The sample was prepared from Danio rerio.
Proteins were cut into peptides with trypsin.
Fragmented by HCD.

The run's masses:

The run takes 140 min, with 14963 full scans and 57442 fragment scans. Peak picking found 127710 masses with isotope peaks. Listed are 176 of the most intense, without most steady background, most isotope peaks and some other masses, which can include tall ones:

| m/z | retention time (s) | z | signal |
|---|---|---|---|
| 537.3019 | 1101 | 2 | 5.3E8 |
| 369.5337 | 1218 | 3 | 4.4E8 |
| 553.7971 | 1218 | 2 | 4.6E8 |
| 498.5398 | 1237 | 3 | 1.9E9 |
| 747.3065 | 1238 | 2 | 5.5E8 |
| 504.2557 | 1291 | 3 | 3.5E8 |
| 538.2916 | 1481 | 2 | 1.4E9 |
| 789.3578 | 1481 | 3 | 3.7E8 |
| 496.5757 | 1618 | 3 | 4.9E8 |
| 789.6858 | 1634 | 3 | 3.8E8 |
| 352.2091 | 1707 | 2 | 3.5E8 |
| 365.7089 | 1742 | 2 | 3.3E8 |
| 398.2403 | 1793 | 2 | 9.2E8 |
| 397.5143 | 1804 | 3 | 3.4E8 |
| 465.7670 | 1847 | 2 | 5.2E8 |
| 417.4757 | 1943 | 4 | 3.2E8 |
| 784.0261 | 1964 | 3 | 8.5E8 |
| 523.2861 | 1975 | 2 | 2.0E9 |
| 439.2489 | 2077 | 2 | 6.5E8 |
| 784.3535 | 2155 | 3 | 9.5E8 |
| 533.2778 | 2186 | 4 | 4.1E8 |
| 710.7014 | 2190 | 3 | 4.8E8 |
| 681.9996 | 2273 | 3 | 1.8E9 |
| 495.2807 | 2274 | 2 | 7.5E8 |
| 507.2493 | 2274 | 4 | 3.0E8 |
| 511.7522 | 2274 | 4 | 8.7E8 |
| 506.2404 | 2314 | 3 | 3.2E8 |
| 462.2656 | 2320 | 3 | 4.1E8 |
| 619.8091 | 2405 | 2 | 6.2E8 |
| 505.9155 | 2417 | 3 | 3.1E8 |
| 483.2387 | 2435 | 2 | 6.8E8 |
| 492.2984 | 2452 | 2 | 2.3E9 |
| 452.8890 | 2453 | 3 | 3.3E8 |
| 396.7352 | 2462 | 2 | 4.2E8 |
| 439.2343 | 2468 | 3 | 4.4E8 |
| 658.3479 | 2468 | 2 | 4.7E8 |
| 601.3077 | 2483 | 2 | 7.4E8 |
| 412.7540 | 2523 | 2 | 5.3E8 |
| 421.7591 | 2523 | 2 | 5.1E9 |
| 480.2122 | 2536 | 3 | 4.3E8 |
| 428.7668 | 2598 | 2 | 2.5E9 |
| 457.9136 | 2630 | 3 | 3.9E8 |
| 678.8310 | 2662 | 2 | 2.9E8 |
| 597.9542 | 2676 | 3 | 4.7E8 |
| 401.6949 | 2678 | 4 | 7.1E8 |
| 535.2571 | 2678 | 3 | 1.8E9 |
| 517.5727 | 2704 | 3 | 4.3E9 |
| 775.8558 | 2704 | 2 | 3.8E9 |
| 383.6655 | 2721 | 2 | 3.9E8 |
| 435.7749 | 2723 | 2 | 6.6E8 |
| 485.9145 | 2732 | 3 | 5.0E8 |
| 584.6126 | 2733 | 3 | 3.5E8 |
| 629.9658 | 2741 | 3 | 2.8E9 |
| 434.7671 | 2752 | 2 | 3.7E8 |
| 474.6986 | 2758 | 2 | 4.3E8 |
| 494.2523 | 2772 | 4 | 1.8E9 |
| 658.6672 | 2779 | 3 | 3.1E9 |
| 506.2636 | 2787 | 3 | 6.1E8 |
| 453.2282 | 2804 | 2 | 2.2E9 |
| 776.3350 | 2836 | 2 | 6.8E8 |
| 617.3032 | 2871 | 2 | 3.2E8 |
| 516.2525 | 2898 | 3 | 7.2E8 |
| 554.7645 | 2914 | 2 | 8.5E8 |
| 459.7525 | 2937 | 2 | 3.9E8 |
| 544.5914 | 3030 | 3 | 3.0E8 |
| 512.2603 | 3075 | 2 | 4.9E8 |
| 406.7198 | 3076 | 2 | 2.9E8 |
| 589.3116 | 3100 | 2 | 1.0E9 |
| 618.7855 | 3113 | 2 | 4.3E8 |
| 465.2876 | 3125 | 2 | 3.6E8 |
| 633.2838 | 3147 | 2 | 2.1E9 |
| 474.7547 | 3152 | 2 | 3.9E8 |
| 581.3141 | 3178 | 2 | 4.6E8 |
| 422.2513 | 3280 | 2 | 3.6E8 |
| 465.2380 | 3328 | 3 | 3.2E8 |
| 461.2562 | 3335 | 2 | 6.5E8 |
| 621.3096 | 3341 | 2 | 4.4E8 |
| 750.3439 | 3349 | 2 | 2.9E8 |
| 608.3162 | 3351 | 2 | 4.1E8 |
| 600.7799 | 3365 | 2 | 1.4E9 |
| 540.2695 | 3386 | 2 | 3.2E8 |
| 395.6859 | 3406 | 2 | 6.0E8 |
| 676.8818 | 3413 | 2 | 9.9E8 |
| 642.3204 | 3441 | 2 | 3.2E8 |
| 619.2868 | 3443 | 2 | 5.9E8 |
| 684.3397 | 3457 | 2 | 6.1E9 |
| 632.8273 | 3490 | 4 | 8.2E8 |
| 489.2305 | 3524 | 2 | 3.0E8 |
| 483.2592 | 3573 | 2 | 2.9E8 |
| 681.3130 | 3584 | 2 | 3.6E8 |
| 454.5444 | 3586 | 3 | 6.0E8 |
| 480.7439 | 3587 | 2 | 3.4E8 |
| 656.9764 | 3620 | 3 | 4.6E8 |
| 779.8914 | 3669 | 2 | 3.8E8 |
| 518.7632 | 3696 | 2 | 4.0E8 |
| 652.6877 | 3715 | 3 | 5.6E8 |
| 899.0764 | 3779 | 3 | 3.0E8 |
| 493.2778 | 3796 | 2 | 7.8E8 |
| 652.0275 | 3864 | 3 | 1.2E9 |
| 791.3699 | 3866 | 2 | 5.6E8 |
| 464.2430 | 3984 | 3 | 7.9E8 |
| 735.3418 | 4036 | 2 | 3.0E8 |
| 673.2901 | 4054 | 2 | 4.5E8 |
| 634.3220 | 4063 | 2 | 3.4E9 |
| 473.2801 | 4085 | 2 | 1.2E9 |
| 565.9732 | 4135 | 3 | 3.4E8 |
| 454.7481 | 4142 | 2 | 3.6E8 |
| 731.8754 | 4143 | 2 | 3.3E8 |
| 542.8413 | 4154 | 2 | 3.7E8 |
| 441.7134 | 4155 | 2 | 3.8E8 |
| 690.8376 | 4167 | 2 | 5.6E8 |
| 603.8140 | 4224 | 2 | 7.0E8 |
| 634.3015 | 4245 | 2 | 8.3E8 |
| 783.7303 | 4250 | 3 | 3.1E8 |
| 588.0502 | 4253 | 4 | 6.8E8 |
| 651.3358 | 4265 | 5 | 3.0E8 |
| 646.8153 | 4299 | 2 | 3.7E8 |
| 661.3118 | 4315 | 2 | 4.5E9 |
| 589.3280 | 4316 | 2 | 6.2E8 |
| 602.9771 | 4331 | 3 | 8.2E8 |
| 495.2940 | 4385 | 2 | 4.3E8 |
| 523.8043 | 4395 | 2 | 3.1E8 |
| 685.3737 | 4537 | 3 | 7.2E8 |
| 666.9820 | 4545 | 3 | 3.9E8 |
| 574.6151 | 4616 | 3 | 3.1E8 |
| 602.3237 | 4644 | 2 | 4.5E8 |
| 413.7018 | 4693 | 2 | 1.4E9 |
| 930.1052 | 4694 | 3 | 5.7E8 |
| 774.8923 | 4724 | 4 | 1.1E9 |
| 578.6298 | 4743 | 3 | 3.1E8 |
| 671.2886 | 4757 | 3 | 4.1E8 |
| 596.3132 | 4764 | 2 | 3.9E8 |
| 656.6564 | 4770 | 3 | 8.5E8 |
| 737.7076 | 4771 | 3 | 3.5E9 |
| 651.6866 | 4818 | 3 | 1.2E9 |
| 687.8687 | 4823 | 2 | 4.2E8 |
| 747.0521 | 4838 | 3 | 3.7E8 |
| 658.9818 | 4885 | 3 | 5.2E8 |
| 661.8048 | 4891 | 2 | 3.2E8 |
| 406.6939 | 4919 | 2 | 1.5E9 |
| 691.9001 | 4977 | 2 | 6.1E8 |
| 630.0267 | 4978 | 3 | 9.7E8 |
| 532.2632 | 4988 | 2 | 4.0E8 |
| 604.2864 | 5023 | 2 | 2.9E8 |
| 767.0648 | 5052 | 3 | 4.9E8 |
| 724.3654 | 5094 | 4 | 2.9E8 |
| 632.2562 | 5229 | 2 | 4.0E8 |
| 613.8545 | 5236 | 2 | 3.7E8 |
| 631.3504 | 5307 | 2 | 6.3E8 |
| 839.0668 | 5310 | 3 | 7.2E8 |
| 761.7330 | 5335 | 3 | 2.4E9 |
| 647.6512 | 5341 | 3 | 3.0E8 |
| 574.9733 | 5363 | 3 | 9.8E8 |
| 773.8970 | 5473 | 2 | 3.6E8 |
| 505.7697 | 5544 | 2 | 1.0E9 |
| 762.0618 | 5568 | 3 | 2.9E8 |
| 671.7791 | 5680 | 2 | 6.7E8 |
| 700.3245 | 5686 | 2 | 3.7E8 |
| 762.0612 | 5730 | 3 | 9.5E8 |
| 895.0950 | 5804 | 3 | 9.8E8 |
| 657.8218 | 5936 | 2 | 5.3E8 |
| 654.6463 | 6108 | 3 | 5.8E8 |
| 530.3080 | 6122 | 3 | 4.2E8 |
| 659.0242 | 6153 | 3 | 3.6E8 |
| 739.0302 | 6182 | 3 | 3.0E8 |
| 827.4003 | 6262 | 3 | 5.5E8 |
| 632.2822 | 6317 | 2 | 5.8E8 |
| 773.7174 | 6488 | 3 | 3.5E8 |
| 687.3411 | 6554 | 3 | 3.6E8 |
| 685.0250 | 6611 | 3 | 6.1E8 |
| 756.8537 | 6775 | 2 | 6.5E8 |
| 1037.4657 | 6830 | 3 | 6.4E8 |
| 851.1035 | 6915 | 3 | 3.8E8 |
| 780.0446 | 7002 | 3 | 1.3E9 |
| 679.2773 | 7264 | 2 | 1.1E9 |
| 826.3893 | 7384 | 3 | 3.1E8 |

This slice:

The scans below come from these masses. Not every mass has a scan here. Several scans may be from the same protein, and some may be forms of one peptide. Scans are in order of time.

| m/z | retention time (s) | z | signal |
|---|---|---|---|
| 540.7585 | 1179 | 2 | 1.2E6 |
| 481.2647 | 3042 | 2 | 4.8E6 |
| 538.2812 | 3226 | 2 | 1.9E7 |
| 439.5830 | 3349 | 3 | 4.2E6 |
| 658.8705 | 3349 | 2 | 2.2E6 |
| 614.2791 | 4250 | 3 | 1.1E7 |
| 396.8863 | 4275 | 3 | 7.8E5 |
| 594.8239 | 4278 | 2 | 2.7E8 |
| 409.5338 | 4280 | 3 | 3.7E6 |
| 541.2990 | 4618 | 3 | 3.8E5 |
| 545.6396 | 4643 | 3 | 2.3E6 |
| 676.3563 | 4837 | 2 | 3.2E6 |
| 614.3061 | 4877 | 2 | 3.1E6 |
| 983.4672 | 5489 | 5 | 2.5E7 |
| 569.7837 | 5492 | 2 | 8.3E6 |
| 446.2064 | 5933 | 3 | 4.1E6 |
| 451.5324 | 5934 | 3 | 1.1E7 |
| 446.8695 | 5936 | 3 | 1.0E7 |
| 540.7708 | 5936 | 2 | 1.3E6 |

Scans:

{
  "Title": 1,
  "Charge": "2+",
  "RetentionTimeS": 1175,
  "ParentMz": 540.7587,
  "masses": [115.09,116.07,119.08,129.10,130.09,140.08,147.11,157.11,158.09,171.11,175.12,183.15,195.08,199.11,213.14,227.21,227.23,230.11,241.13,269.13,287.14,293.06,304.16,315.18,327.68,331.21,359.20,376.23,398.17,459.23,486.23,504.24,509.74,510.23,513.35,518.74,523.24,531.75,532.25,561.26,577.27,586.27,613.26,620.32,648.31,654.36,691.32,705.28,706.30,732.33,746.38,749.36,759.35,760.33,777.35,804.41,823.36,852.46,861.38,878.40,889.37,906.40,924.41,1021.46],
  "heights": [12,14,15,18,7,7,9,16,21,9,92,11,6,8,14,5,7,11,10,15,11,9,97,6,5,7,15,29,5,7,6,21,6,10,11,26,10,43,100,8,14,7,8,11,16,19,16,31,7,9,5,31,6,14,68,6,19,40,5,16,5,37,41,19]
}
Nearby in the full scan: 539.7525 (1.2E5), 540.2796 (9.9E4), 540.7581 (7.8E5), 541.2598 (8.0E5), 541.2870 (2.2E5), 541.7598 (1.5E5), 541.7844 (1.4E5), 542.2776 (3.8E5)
Peak assignments: 175.12 = y1 +R, 304.16 = y2 +E, 504.24 = y4 +AE, 823.36 = y6 +TW(diox), 924.41 = y7 +T, 359.20 = b3 +RTT, 577.27 = b4 +W(diox), 648.31 = b5 +A, 777.35 = b6 +E, 906.40 = b7 +E, 157.11 = y1-H2O, 158.09 = y1-NH3, 287.14 = y2-NH3, 486.23 = y4-H2O, 705.28 = y5-NH3, 241.13 = b2-NH3, 759.35 = b6-H2O, 760.33 = b6-NH3, 889.37 = b7-NH3, 331.21 = a3, 620.32 = a5, 749.36 = a6, 878.40 = a7, 531.75 = precursor-H2O²⁺, 532.25 = precursor-NH3²⁺
Sequence: RTTW(diox)AEER
How sure: 0.90
Alternatives: nothing close

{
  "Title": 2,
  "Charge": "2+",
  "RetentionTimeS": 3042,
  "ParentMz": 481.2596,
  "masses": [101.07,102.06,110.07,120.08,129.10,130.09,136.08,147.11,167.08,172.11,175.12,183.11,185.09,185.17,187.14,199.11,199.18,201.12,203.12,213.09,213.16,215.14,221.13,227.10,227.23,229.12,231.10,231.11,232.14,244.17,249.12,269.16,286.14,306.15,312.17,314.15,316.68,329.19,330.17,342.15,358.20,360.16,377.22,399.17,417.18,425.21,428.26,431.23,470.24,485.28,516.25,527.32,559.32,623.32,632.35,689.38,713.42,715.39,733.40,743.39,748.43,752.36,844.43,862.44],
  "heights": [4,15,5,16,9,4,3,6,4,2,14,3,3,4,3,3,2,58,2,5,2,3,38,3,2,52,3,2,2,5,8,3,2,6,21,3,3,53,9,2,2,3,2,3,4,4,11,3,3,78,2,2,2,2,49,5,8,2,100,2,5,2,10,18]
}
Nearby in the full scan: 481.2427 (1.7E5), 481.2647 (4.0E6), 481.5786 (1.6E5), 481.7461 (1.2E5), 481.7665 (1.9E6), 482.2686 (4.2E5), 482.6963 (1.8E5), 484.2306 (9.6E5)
Peak assignments: 175.12 = y1 +R, 232.14 = y2 +G, 329.19 = y3 +P, 485.28 = y5 +GV, 632.35 = y6 +F, 316.68 = y6²⁺, 733.40 = y7 +T, 862.44 = y8 +E, 229.12 = b2 +VE, 330.17 = b3 +T, 312.17 = y3-NH3, 715.39 = y7-H2O, 358.20 = y7-H2O²⁺, 844.43 = y8-H2O, 516.25 = b5-H2O, 201.12 = a2, 213.09 = int(ET-H2O), 221.13 = int(TF-CO), 231.10 = int(ET), 231.11 = int(TF-H2O), 249.12 = int(TF), 306.15 = int(TFG), 102.06 = imm(E), 120.08 = imm(F)
Sequence: VETFGVPGR
How sure: 0.99
Alternatives: nothing close

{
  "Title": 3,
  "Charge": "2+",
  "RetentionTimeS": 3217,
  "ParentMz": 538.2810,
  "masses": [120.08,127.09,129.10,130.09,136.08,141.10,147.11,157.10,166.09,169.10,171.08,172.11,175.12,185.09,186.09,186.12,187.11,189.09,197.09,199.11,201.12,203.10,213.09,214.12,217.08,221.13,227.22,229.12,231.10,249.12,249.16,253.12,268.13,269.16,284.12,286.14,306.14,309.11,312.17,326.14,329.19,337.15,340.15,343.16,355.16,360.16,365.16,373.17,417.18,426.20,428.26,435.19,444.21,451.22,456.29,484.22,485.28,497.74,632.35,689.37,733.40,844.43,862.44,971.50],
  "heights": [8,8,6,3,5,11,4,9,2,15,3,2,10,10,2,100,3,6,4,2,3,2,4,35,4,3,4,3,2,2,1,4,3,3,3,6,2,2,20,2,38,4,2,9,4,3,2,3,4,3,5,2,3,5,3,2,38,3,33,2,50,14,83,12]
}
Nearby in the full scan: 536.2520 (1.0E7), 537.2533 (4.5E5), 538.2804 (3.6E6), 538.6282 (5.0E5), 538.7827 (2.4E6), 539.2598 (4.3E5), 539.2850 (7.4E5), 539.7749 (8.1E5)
Relative to scan 2, this peptide measures about 114.04 Da heavier. Shared peaks include that scan's y1, y3, y5, y6, y7 and y8. Moved by the same mass: scan 2's b2 to 343.16 (b3 here), b3 to 444.21 (b4 here).
Peak assignments: 175.12 = y1 +R, 329.19 = y3 +PG, 428.26 = y4 +V, 485.28 = y5 +G, 632.35 = y6 +F, 733.40 = y7 +T, 862.44 = y8 +E, 214.12 = b2 +NV, 343.16 = b3 +E, 444.21 = b4 +T, 312.17 = y3-NH3, 197.09 = b2-NH3, 326.14 = b3-NH3, 426.20 = b4-H2O, 186.12 = a2, 129.10 = int(GV-CO), 157.10 = int(GV), 201.12 = int(VE-CO), 203.10 = int(ET-CO), 213.09 = int(ET-H2O), 221.13 = int(TF-CO), 229.12 = int(VE), 231.10 = int(ET), 249.12 = int(TF), 306.14 = int(TFG), 435.19 = int(ETFG), 120.08 = imm(F)
Sequence: NVETFGVPGR
How sure: 0.99
Alternatives: nothing close

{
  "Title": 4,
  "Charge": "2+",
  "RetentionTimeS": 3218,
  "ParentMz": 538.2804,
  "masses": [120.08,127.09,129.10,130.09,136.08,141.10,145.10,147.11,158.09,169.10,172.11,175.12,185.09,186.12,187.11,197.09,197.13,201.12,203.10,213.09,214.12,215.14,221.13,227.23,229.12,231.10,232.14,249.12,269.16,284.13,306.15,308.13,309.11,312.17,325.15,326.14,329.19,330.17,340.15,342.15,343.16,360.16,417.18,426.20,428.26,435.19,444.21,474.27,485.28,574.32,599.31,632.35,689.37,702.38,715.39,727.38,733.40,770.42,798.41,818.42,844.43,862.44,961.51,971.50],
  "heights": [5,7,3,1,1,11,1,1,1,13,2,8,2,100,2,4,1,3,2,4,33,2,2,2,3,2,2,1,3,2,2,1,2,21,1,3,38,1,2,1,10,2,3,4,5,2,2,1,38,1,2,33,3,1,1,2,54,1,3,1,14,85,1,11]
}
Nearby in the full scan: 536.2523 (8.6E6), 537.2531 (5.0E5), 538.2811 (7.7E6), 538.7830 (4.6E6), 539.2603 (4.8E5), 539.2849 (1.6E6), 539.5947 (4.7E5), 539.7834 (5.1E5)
The same precursor as scan 3 and at about the same time. The peaks in common include that scan's b4, y1, y3, y4, y5, y6, y7 and y8.
Peak assignments: 175.12 = y1 +R, 232.14 = y2 +G, 329.19 = y3 +P, 428.26 = y4 +V, 485.28 = y5 +G, 632.35 = y6 +F, 733.40 = y7 +T, 862.44 = y8 +E, 961.51 = y9 +V, 214.12 = b2 +NV, 343.16 = b3 +E, 444.21 = b4 +T, 158.09 = y1-NH3, 312.17 = y3-NH3, 715.39 = y7-H2O, 197.09 = b2-NH3, 325.15 = b3-H2O, 326.14 = b3-NH3, 426.20 = b4-H2O, 186.12 = a2, 197.13 = int(VP), 201.12 = int(VE-CO), 203.10 = int(ET-CO), 213.09 = int(ET-H2O), 221.13 = int(TF-CO), 229.12 = int(VE), 231.10 = int(ET), 249.12 = int(TF), 306.15 = int(TFG), 330.17 = int(VET), 435.19 = int(ETFG), 120.08 = imm(F)
Sequence: NVETFGVPGR
How sure: 0.99
Alternatives: nothing close

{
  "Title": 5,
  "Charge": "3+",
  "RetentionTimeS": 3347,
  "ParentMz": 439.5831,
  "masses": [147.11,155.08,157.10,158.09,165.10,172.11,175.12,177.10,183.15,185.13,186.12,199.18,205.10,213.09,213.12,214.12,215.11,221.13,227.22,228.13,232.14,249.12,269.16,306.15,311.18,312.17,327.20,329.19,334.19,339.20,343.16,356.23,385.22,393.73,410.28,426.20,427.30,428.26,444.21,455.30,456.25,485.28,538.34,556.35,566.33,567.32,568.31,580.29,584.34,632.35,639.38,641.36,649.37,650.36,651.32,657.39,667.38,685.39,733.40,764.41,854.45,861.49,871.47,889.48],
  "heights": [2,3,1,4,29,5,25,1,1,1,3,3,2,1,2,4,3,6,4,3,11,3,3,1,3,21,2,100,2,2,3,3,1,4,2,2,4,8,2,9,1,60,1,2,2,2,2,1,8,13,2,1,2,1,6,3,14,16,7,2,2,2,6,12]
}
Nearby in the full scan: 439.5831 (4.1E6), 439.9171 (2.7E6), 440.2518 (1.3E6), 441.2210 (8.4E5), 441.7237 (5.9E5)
Against scan 3, this peptide measures about 241.18 Da heavier. Recurring here: scan 3's y1, y3, y4, y5, y6 and y7. Shifted by that mass: scan 3's b2 to 455.30 (b4 here), b3 to 584.34 (b5 here), b4 to 685.39 (b6 here).
Peak assignments: 175.12 = y1 +R, 232.14 = y2 +G, 329.19 = y3 +P, 165.10 = y3²⁺, 428.26 = y4 +V, 485.28 = y5 +G, 632.35 = y6 +F, 733.40 = y7 +T, 356.23 = b3 +KLN, 455.30 = b4 +V, 584.34 = b5 +E, 685.39 = b6 +T, 889.48 = b8 +FG, 158.09 = y1-NH3, 215.11 = y2-NH3, 311.18 = y3-H2O, 312.17 = y3-NH3, 339.20 = b3-NH3, 566.33 = b5-H2O, 567.32 = b5-NH3, 667.38 = b6-H2O, 334.19 = b6-H2O²⁺, 871.47 = b8-H2O, 427.30 = a4, 556.35 = a5, 657.39 = a6, 861.49 = a8, 155.08 = int(PG), 157.10 = int(GV), 177.10 = int(FG-CO), 186.12 = int(NV-CO), 205.10 = int(FG), 214.12 = int(NV), 221.13 = int(TF-CO), 228.13 = int(LN), 249.12 = int(TF), 306.15 = int(TFG), 327.20 = int(LNV), 343.16 = int(NVE), 444.21 = int(NVET), 456.25 = int(LNVE)
Sequence: KLNVETFGVPGR
How sure: 0.99
Alternatives: nothing close

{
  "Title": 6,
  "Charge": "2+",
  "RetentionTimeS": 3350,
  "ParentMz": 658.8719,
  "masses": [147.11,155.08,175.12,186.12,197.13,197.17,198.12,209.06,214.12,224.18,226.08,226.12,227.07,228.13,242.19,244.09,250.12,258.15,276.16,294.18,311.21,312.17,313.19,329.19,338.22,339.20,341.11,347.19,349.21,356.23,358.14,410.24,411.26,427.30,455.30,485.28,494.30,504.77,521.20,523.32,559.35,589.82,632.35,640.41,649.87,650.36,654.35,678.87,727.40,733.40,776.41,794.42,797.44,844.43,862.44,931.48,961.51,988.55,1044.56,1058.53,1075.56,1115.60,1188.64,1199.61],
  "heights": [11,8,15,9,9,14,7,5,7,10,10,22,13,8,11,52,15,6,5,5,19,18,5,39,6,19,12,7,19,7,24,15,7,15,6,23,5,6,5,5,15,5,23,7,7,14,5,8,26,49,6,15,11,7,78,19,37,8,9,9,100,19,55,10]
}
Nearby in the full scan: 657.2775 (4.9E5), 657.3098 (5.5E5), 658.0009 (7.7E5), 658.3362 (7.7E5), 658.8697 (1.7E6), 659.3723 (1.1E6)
The same neutral mass as scan 5, in a different charge state and at about the same time. Shared peaks include scan 5's b3, b4, y1, y3, y5, y6 and y7.
Peak assignments: 175.12 = y1 +R, 329.19 = y3 +PG, 485.28 = y5 +GV, 632.35 = y6 +F, 733.40 = y7 +T, 862.44 = y8 +E, 961.51 = y9 +V, 1075.56 = y10 +N, 1188.64 = y11 +L, 242.19 = b2 +KL, 356.23 = b3 +N, 455.30 = b4 +V, 988.55 = b9, 312.17 = y3-NH3, 844.43 = y8-H2O, 1058.53 = y10-NH3, 224.18 = b2-H2O, 338.22 = b3-H2O, 339.20 = b3-NH3, 427.30 = a4, 649.87 = precursor-H2O²⁺, 650.36 = precursor-NH3²⁺, 155.08 = int(PG), 186.12 = int(NV-CO), 197.13 = int(VP), 214.12 = int(NV), 228.13 = int(LN)
Sequence: KLNVETFGVPGR
How sure: 0.99
Alternatives: nothing close
Likely interfering peptide: DQNYPGAIAIHHPNVAEK (3+), giving 147.11 = y1, 244.09 = b2, 276.16 = y2, 347.19 = y3, 358.14 = b3, 521.20 = b4, 794.42 = y7, 931.48 = y8, 1044.56 = y9, 1115.60 = y10

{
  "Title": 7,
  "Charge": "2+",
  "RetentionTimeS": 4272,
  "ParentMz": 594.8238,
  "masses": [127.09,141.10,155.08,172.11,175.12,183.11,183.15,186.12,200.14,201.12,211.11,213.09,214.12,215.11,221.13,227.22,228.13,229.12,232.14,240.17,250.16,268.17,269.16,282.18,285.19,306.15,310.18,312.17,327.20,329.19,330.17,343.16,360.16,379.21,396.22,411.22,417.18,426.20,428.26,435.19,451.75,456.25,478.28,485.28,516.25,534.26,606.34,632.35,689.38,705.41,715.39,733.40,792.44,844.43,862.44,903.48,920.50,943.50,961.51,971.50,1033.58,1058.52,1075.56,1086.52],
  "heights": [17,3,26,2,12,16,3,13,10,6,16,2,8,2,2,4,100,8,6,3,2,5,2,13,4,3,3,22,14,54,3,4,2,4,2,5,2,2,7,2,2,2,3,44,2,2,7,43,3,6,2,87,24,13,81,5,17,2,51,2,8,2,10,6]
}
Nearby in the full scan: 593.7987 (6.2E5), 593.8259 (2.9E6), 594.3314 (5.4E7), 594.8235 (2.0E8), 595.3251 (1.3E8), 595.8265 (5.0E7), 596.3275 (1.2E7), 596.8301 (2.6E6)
Compared with scan 3, the neutral mass is about 113.09 Da heavier. Shared peaks include that scan's y1, y3, y4, y5, y6, y7 and y8. Shifted by that mass: that scan's b2 to 327.20 (b3 here), b3 to 456.25 (b4 here).
Peak assignments: 175.12 = y1 +R, 232.14 = y2 +G, 329.19 = y3 +P, 428.26 = y4 +V, 485.28 = y5 +G, 632.35 = y6 +F, 733.40 = y7 +T, 862.44 = y8 +E, 961.51 = y9 +V, 1075.56 = y10 +N, 228.13 = b2 +LN, 327.20 = b3 +V, 456.25 = b4 +E, 215.11 = y2-NH3, 312.17 = y3-NH3, 715.39 = y7-H2O, 844.43 = y8-H2O, 943.50 = y9-H2O, 1058.52 = y10-NH3, 211.11 = b2-NH3, 310.18 = b3-NH3, 200.14 = a2, 127.09 = int(PG-CO), 155.08 = int(PG), 186.12 = int(NV-CO), 201.12 = int(VE-CO), 214.12 = int(NV), 229.12 = int(VE), 306.15 = int(TFG), 330.17 = int(VET), 343.16 = int(NVE), 435.19 = int(ETFG)
Sequence: LNVETFGVPGR
How sure: 0.99
Alternatives: nothing close

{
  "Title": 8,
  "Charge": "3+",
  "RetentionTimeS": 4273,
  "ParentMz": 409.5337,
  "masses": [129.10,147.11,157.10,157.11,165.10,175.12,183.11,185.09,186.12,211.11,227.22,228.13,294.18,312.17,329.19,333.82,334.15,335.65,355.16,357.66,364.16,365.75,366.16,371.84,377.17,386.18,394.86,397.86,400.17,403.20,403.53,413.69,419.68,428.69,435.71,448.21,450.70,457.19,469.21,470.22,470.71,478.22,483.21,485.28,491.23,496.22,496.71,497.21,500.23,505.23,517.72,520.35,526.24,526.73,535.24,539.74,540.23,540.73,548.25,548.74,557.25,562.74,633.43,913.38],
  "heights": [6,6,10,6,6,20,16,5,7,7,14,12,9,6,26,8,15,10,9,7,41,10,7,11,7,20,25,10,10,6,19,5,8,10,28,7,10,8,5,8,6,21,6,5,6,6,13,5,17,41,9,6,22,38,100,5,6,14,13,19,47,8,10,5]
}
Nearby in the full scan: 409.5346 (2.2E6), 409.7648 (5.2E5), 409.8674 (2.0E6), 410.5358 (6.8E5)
Peak assignments: nothing assigned
Sequence: unknown

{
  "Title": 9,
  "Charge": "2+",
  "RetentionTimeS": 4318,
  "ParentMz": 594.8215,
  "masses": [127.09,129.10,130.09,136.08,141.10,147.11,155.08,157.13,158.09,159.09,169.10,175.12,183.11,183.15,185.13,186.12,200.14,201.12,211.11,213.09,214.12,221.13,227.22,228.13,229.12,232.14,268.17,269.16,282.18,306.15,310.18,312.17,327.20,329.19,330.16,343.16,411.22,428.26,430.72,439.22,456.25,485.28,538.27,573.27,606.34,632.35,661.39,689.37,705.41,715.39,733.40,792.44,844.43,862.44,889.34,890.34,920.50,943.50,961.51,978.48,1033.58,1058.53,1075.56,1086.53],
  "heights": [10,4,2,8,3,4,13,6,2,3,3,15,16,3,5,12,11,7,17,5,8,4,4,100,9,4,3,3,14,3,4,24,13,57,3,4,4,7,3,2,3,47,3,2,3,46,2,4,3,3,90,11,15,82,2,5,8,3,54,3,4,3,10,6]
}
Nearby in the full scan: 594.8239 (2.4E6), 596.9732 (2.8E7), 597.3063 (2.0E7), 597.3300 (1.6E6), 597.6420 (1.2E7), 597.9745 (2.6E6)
The same precursor as scan 7. Shared peaks include that scan's y3, y4, y5, y6, y7, y8, y9 and y10.
Peak assignments: 175.12 = y1 +R, 232.14 = y2 +G, 329.19 = y3 +P, 428.26 = y4 +V, 485.28 = y5 +G, 632.35 = y6 +F, 733.40 = y7 +T, 862.44 = y8 +E, 961.51 = y9 +V, 1075.56 = y10 +N, 228.13 = b2 +LN, 327.20 = b3 +V, 456.25 = b4 +E, 158.09 = y1-NH3, 312.17 = y3-NH3, 715.39 = y7-H2O, 844.43 = y8-H2O, 943.50 = y9-H2O, 1058.53 = y10-NH3, 211.11 = b2-NH3, 310.18 = b3-NH3, 439.22 = b4-NH3, 200.14 = a2, 127.09 = int(PG-CO), 155.08 = int(PG), 186.12 = int(NV-CO), 201.12 = int(VE-CO), 214.12 = int(NV), 229.12 = int(VE), 306.15 = int(TFG), 330.16 = int(VET), 343.16 = int(NVE)
Sequence: LNVETFGVPGR
How sure: 0.99
Alternatives: nothing close

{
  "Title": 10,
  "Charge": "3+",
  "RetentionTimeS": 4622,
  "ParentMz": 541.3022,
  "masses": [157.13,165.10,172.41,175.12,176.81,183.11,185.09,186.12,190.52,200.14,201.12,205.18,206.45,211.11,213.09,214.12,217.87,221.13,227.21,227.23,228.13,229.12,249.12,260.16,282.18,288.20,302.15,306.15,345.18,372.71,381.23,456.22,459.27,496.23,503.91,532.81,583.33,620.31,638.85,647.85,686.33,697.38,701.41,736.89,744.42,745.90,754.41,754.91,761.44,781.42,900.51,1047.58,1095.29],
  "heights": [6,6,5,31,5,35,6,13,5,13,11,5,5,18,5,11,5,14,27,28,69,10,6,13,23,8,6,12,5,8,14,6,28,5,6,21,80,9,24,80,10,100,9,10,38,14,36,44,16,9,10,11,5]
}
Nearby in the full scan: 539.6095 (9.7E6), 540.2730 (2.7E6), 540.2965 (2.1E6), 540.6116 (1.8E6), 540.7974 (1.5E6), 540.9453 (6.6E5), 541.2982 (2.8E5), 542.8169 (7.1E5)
Peak assignments: 175.12 = y1 +R, 288.20 = y2 +L, 761.44 = y6, 381.23 = y6²⁺, 459.27 = y8²⁺ +GV, 532.81 = y9²⁺ +F, 583.33 = y10²⁺ +T, 647.85 = y11²⁺ +E, 697.38 = y12²⁺ +V, 754.41 = y13²⁺ +N, 228.13 = b2 +LN, 744.42 = y6-NH3, 372.71 = y6-NH3²⁺, 900.51 = y8-NH3, 1047.58 = y9-NH3, 638.85 = y11-H2O²⁺, 745.90 = y13-NH3²⁺, 211.11 = b2-NH3, 200.14 = a2, 186.12 = int(NV-CO), 201.12 = int(VE-CO), 214.12 = int(NV), 221.13 = int(TF-CO), 229.12 = int(VE), 249.12 = int(TF), 306.15 = int(TFG), 754.91 = y13²⁺+i
Sequence: LNVETFGVPGRYLR picked at isotope +1
How sure: 0.99
Alternatives: nothing close

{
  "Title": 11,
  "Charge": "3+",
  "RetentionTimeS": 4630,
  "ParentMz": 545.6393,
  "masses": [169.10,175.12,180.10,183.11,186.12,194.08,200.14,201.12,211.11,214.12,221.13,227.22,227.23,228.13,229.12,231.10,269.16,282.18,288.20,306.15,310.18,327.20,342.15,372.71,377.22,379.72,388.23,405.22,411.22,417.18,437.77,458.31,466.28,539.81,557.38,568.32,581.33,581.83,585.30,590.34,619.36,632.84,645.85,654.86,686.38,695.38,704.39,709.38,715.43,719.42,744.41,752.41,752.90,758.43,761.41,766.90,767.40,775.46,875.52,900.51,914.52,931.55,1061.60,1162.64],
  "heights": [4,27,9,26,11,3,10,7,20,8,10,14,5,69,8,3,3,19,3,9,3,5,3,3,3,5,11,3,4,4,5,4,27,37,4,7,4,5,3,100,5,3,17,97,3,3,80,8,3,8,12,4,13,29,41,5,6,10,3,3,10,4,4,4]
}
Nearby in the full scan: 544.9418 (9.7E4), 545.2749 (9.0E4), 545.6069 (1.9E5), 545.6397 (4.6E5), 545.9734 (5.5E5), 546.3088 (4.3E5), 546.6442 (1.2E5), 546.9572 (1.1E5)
Compared with scan 7, the neutral mass is about 446.26 Da heavier. Recurring here: scan 7's b2, b3 and y1. Shifted by that mass: scan 7's y3 to 775.46 (y6 here), y5 to 931.55 (y8 here).
Peak assignments: 175.12 = y1 +R, 288.20 = y2 +L, 775.46 = y6, 388.23 = y6²⁺, 437.77 = y7²⁺ +V, 931.55 = y8 +G, 466.28 = y8²⁺, 539.81 = y9²⁺ +F, 590.34 = y10²⁺ +T, 654.86 = y11²⁺ +E, 704.39 = y12²⁺ +V, 761.41 = y13²⁺ +N, 228.13 = b2 +LN, 327.20 = b3 +V, 758.43 = y6-NH3, 379.72 = y6-NH3²⁺, 914.52 = y8-NH3, 1061.60 = y9-NH3, 1162.64 = y10-NH3, 581.33 = y10-H2O²⁺, 581.83 = y10-NH3²⁺, 645.85 = y11-H2O²⁺, 695.38 = y12-H2O²⁺, 752.41 = y13-H2O²⁺, 752.90 = y13-NH3²⁺, 211.11 = b2-NH3, 310.18 = b3-NH3, 200.14 = a2, 186.12 = int(NV-CO), 201.12 = int(VE-CO), 214.12 = int(NV), 229.12 = int(VE), 231.10 = int(ET), 306.15 = int(TFG), 405.22 = int(TFGV)
Sequence: LNVETFGVPGR(me)YLR
How sure: 0.85
Alternatives: something else, probability 0.15

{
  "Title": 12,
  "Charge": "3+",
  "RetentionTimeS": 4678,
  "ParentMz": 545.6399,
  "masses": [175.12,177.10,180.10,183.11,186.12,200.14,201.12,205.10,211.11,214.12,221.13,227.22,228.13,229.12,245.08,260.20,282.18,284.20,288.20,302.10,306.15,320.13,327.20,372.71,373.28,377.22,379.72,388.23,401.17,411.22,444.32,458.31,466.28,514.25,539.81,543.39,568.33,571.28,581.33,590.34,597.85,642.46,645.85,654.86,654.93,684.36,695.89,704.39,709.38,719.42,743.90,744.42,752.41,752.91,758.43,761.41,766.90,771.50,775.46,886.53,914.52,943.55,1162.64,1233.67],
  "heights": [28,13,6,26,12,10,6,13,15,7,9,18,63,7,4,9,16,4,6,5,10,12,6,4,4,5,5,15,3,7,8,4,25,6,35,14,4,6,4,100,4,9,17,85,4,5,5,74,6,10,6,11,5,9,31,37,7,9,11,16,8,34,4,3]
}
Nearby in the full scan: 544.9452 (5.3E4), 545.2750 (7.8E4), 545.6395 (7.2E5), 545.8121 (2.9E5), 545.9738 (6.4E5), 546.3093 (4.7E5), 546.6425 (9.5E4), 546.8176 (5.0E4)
The same precursor as scan 11. The peaks in common include scan 11's y6, y6²⁺, y8²⁺, y9²⁺, y10²⁺, y11²⁺, y12²⁺ and y13²⁺.
Peak assignments: 175.12 = y1 +R, 288.20 = y2 +L, 775.46 = y6, 388.23 = y6²⁺, 466.28 = y8²⁺ +GV, 539.81 = y9²⁺ +F, 590.34 = y10²⁺ +T, 654.86 = y11²⁺ +E, 704.39 = y12²⁺ +V, 761.41 = y13²⁺ +N, 228.13 = b2 +LN, 327.20 = b3 +V, 758.43 = y6-NH3, 379.72 = y6-NH3²⁺, 914.52 = y8-NH3, 1162.64 = y10-NH3, 581.33 = y10-H2O²⁺, 645.85 = y11-H2O²⁺, 695.89 = y12-NH3²⁺, 752.41 = y13-H2O²⁺, 752.91 = y13-NH3²⁺, 211.11 = b2-NH3, 200.14 = a2, 177.10 = int(FG-CO), 186.12 = int(NV-CO), 201.12 = int(VE-CO), 205.10 = int(FG), 214.12 = int(NV), 229.12 = int(VE), 306.15 = int(TFG)
Sequence: LNVETFGVPGR(me)YLR
How sure: 0.85
Alternatives: something else, probability 0.15

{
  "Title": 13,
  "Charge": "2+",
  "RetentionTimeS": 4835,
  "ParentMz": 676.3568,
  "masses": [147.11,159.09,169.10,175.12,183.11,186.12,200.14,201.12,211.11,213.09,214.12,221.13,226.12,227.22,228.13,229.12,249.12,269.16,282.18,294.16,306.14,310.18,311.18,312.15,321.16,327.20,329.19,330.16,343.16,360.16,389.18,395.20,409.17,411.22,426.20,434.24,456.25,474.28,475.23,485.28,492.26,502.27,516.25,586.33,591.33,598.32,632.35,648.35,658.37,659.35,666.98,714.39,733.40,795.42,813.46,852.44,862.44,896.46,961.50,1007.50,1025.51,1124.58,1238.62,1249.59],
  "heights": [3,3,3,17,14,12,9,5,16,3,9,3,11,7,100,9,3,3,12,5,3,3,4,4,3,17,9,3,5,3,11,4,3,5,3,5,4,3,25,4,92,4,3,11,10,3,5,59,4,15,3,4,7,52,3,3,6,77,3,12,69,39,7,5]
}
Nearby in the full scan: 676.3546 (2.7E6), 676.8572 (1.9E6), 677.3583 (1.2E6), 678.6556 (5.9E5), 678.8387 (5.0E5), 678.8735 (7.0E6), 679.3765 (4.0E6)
Against scan 7, the neutral mass is about 163.07 Da heavier. The peaks in common include that scan's b2, b3 and b4. Moved by the same mass: scan 7's y2 to 395.20 (y3 here), y3 to 492.26 (y4 here), y4 to 591.33 (y5 here), y5 to 648.35 (y6 here), y6 to 795.42 (y7 here).
Peak assignments: 395.20 = y3 +GRY, 492.26 = y4 +P, 591.33 = y5 +V, 648.35 = y6 +G, 795.42 = y7 +F, 896.46 = y8 +T, 1025.51 = y9 +E, 1124.58 = y10 +V, 1238.62 = y11 +N, 228.13 = b2 +LN, 327.20 = b3 +V, 456.25 = b4 +E, 321.16 = y2-NH3, 475.23 = y4-NH3, 1007.50 = y9-H2O, 211.11 = b2-NH3, 310.18 = b3-NH3, 200.14 = a2, 186.12 = int(NV-CO), 201.12 = int(VE-CO), 214.12 = int(NV), 221.13 = int(TF-CO), 229.12 = int(VE), 249.12 = int(TF), 306.14 = int(TFG), 311.18 = int(PGR), 343.16 = int(NVE)
Sequence: LNVETFGVPGRY
How sure: 0.99
Alternatives: nothing close

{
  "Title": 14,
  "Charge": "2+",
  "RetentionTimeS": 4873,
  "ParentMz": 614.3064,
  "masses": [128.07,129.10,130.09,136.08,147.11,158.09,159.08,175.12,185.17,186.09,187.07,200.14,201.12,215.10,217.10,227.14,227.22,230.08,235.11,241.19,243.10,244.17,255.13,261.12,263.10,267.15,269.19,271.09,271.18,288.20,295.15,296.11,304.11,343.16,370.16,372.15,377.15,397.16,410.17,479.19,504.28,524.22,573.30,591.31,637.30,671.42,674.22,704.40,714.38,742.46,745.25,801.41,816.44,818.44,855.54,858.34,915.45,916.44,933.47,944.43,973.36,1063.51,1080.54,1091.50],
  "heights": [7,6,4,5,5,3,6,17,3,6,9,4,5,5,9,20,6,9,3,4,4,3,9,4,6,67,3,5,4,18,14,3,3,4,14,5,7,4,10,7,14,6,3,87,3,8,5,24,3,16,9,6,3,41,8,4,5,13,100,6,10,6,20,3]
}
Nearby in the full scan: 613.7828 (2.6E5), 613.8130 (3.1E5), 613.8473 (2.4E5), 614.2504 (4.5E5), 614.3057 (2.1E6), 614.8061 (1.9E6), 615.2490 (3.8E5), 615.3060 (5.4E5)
Peak assignments: 175.12 = y1 +R, 288.20 = y2 +L, 504.28 = y4 +SE, 591.31 = y5 +S, 704.40 = y6 +I, 818.44 = y7 +N, 933.47 = y8 +D, 1080.54 = y9 +F, 295.15 = b2 +FF, 410.17 = b3 +D, 524.22 = b4 +N, 637.30 = b5 +I, 158.09 = y1-NH3, 271.18 = y2-NH3, 573.30 = y5-H2O, 801.41 = y7-NH3, 915.45 = y8-H2O, 916.44 = y8-NH3, 1063.51 = y9-NH3, 267.15 = a2, 201.12 = int(IS), 230.08 = int(DN), 235.11 = int(FD-CO), 263.10 = int(FD), 304.11 = int(SSE), 343.16 = int(DNI), 377.15 = int(FDN)
Sequence: FFDNISSELR
How sure: 0.99
Alternatives: nothing close

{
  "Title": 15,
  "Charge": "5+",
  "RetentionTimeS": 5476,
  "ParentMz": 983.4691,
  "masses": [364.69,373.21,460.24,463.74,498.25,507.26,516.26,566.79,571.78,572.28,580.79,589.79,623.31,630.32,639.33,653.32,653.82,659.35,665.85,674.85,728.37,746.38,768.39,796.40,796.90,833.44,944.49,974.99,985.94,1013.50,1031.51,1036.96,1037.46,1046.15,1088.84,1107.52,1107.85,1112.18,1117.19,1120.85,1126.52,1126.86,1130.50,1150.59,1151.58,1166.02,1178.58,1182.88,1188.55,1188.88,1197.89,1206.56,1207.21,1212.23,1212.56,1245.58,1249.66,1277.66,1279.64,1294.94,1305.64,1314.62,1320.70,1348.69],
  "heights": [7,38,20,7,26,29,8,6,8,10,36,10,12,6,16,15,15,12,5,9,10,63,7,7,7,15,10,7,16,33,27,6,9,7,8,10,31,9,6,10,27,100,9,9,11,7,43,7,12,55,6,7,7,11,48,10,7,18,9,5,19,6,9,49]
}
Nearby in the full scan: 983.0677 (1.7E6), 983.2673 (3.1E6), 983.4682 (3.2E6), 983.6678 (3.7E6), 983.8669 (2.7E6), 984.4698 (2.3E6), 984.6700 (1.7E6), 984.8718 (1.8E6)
Peak assignments: nothing assigned
Sequence: none found

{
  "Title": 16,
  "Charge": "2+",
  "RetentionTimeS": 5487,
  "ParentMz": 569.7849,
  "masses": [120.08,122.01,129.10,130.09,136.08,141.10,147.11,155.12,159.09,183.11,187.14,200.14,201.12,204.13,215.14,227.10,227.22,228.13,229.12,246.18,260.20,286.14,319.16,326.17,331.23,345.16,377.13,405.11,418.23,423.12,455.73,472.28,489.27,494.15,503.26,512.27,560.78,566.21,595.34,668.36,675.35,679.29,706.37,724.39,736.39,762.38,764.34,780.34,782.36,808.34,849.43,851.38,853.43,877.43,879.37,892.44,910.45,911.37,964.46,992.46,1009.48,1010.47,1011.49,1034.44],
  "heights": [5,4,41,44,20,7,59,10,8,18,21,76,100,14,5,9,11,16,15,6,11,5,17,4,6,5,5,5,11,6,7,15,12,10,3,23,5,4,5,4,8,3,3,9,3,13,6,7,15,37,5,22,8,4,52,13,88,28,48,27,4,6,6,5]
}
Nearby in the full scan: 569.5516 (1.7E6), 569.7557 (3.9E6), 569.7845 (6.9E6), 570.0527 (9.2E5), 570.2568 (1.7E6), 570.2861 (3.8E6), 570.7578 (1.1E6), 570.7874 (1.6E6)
Peak assignments: nothing assigned
Sequence: no peptide assigned

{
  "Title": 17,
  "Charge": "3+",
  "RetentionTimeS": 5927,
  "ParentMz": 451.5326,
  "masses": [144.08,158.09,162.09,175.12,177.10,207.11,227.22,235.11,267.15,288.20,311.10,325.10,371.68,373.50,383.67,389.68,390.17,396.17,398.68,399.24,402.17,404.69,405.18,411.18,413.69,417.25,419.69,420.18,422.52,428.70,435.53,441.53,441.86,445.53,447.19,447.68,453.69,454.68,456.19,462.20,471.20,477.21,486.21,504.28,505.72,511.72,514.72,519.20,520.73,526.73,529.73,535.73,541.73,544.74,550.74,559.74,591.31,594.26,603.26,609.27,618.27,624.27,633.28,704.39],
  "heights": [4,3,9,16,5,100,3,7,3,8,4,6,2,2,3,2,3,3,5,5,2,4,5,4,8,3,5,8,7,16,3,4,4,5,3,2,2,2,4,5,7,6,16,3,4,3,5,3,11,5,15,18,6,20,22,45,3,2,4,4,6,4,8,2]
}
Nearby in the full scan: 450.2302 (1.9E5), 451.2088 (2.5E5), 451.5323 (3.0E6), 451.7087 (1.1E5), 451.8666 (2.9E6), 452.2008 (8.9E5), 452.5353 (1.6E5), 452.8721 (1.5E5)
Against scan 14, the neutral mass is about 124.98 Da heavier. The peaks in common include scan 14's y1, y2, y4, y5 and y6.
Peak assignments: 175.12 = y1 +R, 288.20 = y2 +L, 417.25 = y3 +E, 504.28 = y4 +S, 591.31 = y5 +S, 704.39 = y6 +I, 486.21 = y8²⁺ +D(ca)N, 559.74 = y9²⁺ +F, 373.50 = y9³⁺, 633.28 = y10²⁺ +F, 422.52 = y10³⁺, 235.11 = b2 +SF, 158.09 = y1-NH3, 399.24 = y3-H2O, 477.21 = y8-H2O²⁺, 550.74 = y9-H2O²⁺, 624.27 = y10-H2O²⁺, 207.11 = a2, 445.53 = precursor-H2O³⁺
Sequence: SFFDNISSELR with a calcium ion in place of two protons (+37.947 Da) (unlocalised)
How sure: 0.90
Alternatives: nothing close

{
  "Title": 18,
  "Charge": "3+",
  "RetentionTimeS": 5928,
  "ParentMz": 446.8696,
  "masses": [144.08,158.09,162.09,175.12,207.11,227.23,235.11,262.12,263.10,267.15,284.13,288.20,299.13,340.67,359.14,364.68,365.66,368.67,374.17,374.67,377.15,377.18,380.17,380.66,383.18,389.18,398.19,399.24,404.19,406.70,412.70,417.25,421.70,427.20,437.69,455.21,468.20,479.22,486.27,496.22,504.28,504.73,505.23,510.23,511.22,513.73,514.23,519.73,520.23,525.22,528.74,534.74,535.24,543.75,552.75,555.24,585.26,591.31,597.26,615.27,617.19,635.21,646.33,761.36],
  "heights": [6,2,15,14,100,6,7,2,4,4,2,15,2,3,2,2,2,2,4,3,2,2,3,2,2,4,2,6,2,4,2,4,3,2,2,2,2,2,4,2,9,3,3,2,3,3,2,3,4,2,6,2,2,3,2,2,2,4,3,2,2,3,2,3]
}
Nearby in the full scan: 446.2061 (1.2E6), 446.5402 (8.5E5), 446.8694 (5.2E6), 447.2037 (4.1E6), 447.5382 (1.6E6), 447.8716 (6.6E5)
Peak assignments: nothing assigned
Sequence: unidentified

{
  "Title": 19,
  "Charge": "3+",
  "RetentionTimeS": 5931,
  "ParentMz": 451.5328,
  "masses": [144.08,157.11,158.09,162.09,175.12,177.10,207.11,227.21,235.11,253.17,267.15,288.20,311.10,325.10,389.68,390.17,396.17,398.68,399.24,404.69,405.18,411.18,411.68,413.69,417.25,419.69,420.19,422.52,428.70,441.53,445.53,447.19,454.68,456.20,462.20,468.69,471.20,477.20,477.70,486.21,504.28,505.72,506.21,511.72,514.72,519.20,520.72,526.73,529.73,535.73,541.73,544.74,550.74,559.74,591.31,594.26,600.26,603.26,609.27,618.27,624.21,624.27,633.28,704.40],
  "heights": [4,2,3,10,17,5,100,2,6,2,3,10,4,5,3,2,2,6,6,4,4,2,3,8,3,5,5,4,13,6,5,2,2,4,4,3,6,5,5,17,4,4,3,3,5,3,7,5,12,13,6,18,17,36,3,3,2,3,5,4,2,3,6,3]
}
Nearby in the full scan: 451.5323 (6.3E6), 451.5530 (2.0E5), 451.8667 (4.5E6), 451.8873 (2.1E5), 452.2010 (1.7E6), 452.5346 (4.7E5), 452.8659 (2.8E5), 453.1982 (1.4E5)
Same precursor as scan 17 and at about the same time. The peaks in common include scan 17's y3, y4, y5, y6, y8²⁺, y9²⁺, y10²⁺ and y10³⁺.
Peak assignments: 175.12 = y1 +R, 288.20 = y2 +L, 417.25 = y3 +E, 504.28 = y4 +S, 591.31 = y5 +S, 704.40 = y6 +I, 486.21 = y8²⁺ +D(ca)N, 559.74 = y9²⁺ +F, 633.28 = y10²⁺ +F, 422.52 = y10³⁺, 235.11 = b2 +SF, 157.11 = y1-H2O, 158.09 = y1-NH3, 399.24 = y3-H2O, 477.20 = y8-H2O²⁺, 550.74 = y9-H2O²⁺, 624.27 = y10-H2O²⁺, 207.11 = a2, 445.53 = precursor-H2O³⁺, 477.70 = y8-H2O²⁺+i
Sequence: SFFDNISSELR plus a calcium ion in place of two protons (+37.947 Da), site not determined
How sure: 0.90
Alternatives: nothing close

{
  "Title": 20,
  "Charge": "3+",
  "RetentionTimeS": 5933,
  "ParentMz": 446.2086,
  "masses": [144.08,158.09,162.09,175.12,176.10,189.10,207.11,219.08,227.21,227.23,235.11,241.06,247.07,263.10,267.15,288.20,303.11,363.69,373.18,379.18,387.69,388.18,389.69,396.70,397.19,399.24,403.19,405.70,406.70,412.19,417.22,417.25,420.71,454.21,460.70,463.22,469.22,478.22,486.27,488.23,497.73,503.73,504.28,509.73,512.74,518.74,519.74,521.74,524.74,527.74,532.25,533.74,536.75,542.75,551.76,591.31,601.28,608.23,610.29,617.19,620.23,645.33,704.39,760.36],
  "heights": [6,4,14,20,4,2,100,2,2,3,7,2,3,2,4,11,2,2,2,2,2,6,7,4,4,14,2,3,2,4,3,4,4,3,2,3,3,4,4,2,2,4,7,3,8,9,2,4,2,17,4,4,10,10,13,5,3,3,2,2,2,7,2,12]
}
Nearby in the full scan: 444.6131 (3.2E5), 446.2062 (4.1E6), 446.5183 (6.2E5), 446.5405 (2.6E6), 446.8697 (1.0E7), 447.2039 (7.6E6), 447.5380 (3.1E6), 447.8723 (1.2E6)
Against scan 17, the neutral mass is about 15.97 Da lighter. The peaks in common include that scan's b2, y1, y2, y4, y5 and y6. Shifted by that mass, divided by the ion's charge: scan 17's y8²⁺ to 478.22.
Peak assignments: 175.12 = y1 +R, 288.20 = y2 +L, 504.28 = y4 +SE, 591.31 = y5 +S, 704.39 = y6 +I, 478.22 = y8²⁺ +D(na)N, 235.11 = b2 +SF, 158.09 = y1-NH3, 399.24 = y3-H2O, 486.27 = y4-H2O, 207.11 = a2
Sequence: SFFDNISSELR and a sodium ion in place of a proton (+21.982 Da), position not fixed by the fragments
How sure: 0.90
Alternatives: nothing close

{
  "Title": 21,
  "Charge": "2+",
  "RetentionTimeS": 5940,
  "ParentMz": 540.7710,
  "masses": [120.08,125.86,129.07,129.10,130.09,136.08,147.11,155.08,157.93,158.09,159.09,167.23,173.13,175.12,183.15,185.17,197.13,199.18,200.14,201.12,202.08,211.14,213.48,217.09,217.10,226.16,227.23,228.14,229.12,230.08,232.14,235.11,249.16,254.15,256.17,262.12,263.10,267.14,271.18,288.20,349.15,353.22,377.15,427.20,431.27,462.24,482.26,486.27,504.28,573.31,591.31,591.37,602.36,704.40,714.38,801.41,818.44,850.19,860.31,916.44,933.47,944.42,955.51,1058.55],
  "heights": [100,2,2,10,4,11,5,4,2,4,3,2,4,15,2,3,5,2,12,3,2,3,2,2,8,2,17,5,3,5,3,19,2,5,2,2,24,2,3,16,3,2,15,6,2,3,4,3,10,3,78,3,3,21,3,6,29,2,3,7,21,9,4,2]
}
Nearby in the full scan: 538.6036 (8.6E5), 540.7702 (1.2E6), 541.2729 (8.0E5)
Relative to scan 14, the neutral mass is about 147.07 Da lighter. The peaks in common include scan 14's y1, y2, y4, y5, y6, y7 and y8. Shifted by that mass: scan 14's b3 to 263.10 (b2 here), b4 to 377.15 (b3 here).
Peak assignments: 175.12 = y1 +R, 288.20 = y2 +L, 504.28 = y4 +SE, 591.31 = y5 +S, 704.40 = y6 +I, 818.44 = y7 +N, 933.47 = y8 +D, 263.10 = b2 +FD, 377.15 = b3 +N, 158.09 = y1-NH3, 271.18 = y2-NH3, 486.27 = y4-H2O, 573.31 = y5-H2O, 801.41 = y7-NH3, 916.44 = y8-NH3, 235.11 = a2, 349.15 = a3, 173.13 = int(IS-CO), 200.14 = int(NI-CO), 201.12 = int(IS), 202.08 = int(DN-CO), 228.14 = int(NI), 230.08 = int(DN), 120.08 = imm(F)
Sequence: FDNISSELR
How sure: 0.99
Alternatives: nothing close

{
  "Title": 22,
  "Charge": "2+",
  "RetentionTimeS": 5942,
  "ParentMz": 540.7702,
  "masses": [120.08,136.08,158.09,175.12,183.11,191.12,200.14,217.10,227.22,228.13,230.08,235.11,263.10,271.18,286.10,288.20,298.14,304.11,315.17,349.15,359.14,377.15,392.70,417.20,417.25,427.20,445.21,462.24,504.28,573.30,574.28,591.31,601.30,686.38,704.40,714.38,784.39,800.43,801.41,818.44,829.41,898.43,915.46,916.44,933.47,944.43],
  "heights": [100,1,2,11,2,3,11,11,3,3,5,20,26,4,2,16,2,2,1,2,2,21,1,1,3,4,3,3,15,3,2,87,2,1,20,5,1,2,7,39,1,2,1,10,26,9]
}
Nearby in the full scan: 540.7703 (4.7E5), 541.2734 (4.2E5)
Same precursor as scan 21 and at about the same time. The peaks in common include scan 21's b3, y1, y2, y4, y5, y6, y7 and y8.
Peak assignments: 175.12 = y1 +R, 288.20 = y2 +L, 417.25 = y3 +E, 504.28 = y4 +S, 591.31 = y5 +S, 704.40 = y6 +I, 818.44 = y7 +N, 933.47 = y8 +D, 263.10 = b2 +FD, 377.15 = b3 +N, 158.09 = y1-NH3, 271.18 = y2-NH3, 573.30 = y5-H2O, 574.28 = y5-NH3, 686.38 = y6-H2O, 800.43 = y7-H2O, 801.41 = y7-NH3, 915.46 = y8-H2O, 916.44 = y8-NH3, 359.14 = b3-H2O, 235.11 = a2, 349.15 = a3, 200.14 = int(NI-CO), 228.13 = int(NI), 230.08 = int(DN), 286.10 = int(SSE-H2O), 304.11 = int(SSE), 315.17 = int(NIS), 417.20 = int(ISSE), 120.08 = imm(F)
Sequence: FDNISSELR
How sure: 0.99
Alternatives: nothing close

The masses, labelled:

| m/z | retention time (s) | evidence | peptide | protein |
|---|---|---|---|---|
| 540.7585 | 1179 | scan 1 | RTTW(diox)AEER | lsm14b |
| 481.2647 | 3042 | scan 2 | VETFGVPGR | lsm14b |
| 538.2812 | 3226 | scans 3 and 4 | NVETFGVPGR | lsm14b |
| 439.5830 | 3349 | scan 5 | KLNVETFGVPGR | lsm14b |
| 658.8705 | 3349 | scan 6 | KLNVETFGVPGR | lsm14b |
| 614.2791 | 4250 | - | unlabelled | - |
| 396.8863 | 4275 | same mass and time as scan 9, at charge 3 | LNVETFGVPGR | lsm14b |
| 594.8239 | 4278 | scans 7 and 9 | LNVETFGVPGR | lsm14b |
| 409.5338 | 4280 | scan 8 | unlabelled | - |
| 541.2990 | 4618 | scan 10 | LNVETFGVPGRYLR picked at isotope +1 | lsm14b |
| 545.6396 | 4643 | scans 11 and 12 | LNVETFGVPGR(me)YLR | lsm14b |
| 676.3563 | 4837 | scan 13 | LNVETFGVPGRY | lsm14b |
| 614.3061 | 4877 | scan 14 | FFDNISSELR | lsm14b |
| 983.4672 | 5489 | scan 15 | unlabelled | - |
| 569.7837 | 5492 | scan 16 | unlabelled | - |
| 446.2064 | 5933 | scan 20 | SFFDNISSELR plus a sodium ion in place of a proton (+21.982 Da), site not determined | lsm14b |
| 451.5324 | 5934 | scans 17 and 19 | SFFDNISSELR plus a calcium ion in place of two protons (+37.947 Da), site not determined | lsm14b |
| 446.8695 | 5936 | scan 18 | unlabelled | - |
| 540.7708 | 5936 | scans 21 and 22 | FDNISSELR | lsm14b |

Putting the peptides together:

- Scans 1, 2, 3, 4, 5, 6, 7, 9, 10, 11, 12, 13, 14, 17, 19, 20, 21 and 22: 10 peptides of Zgc:55673 protein (lsm14b, A8E580). These scans cover residues 316-326 and 329-351 of its 380 residues.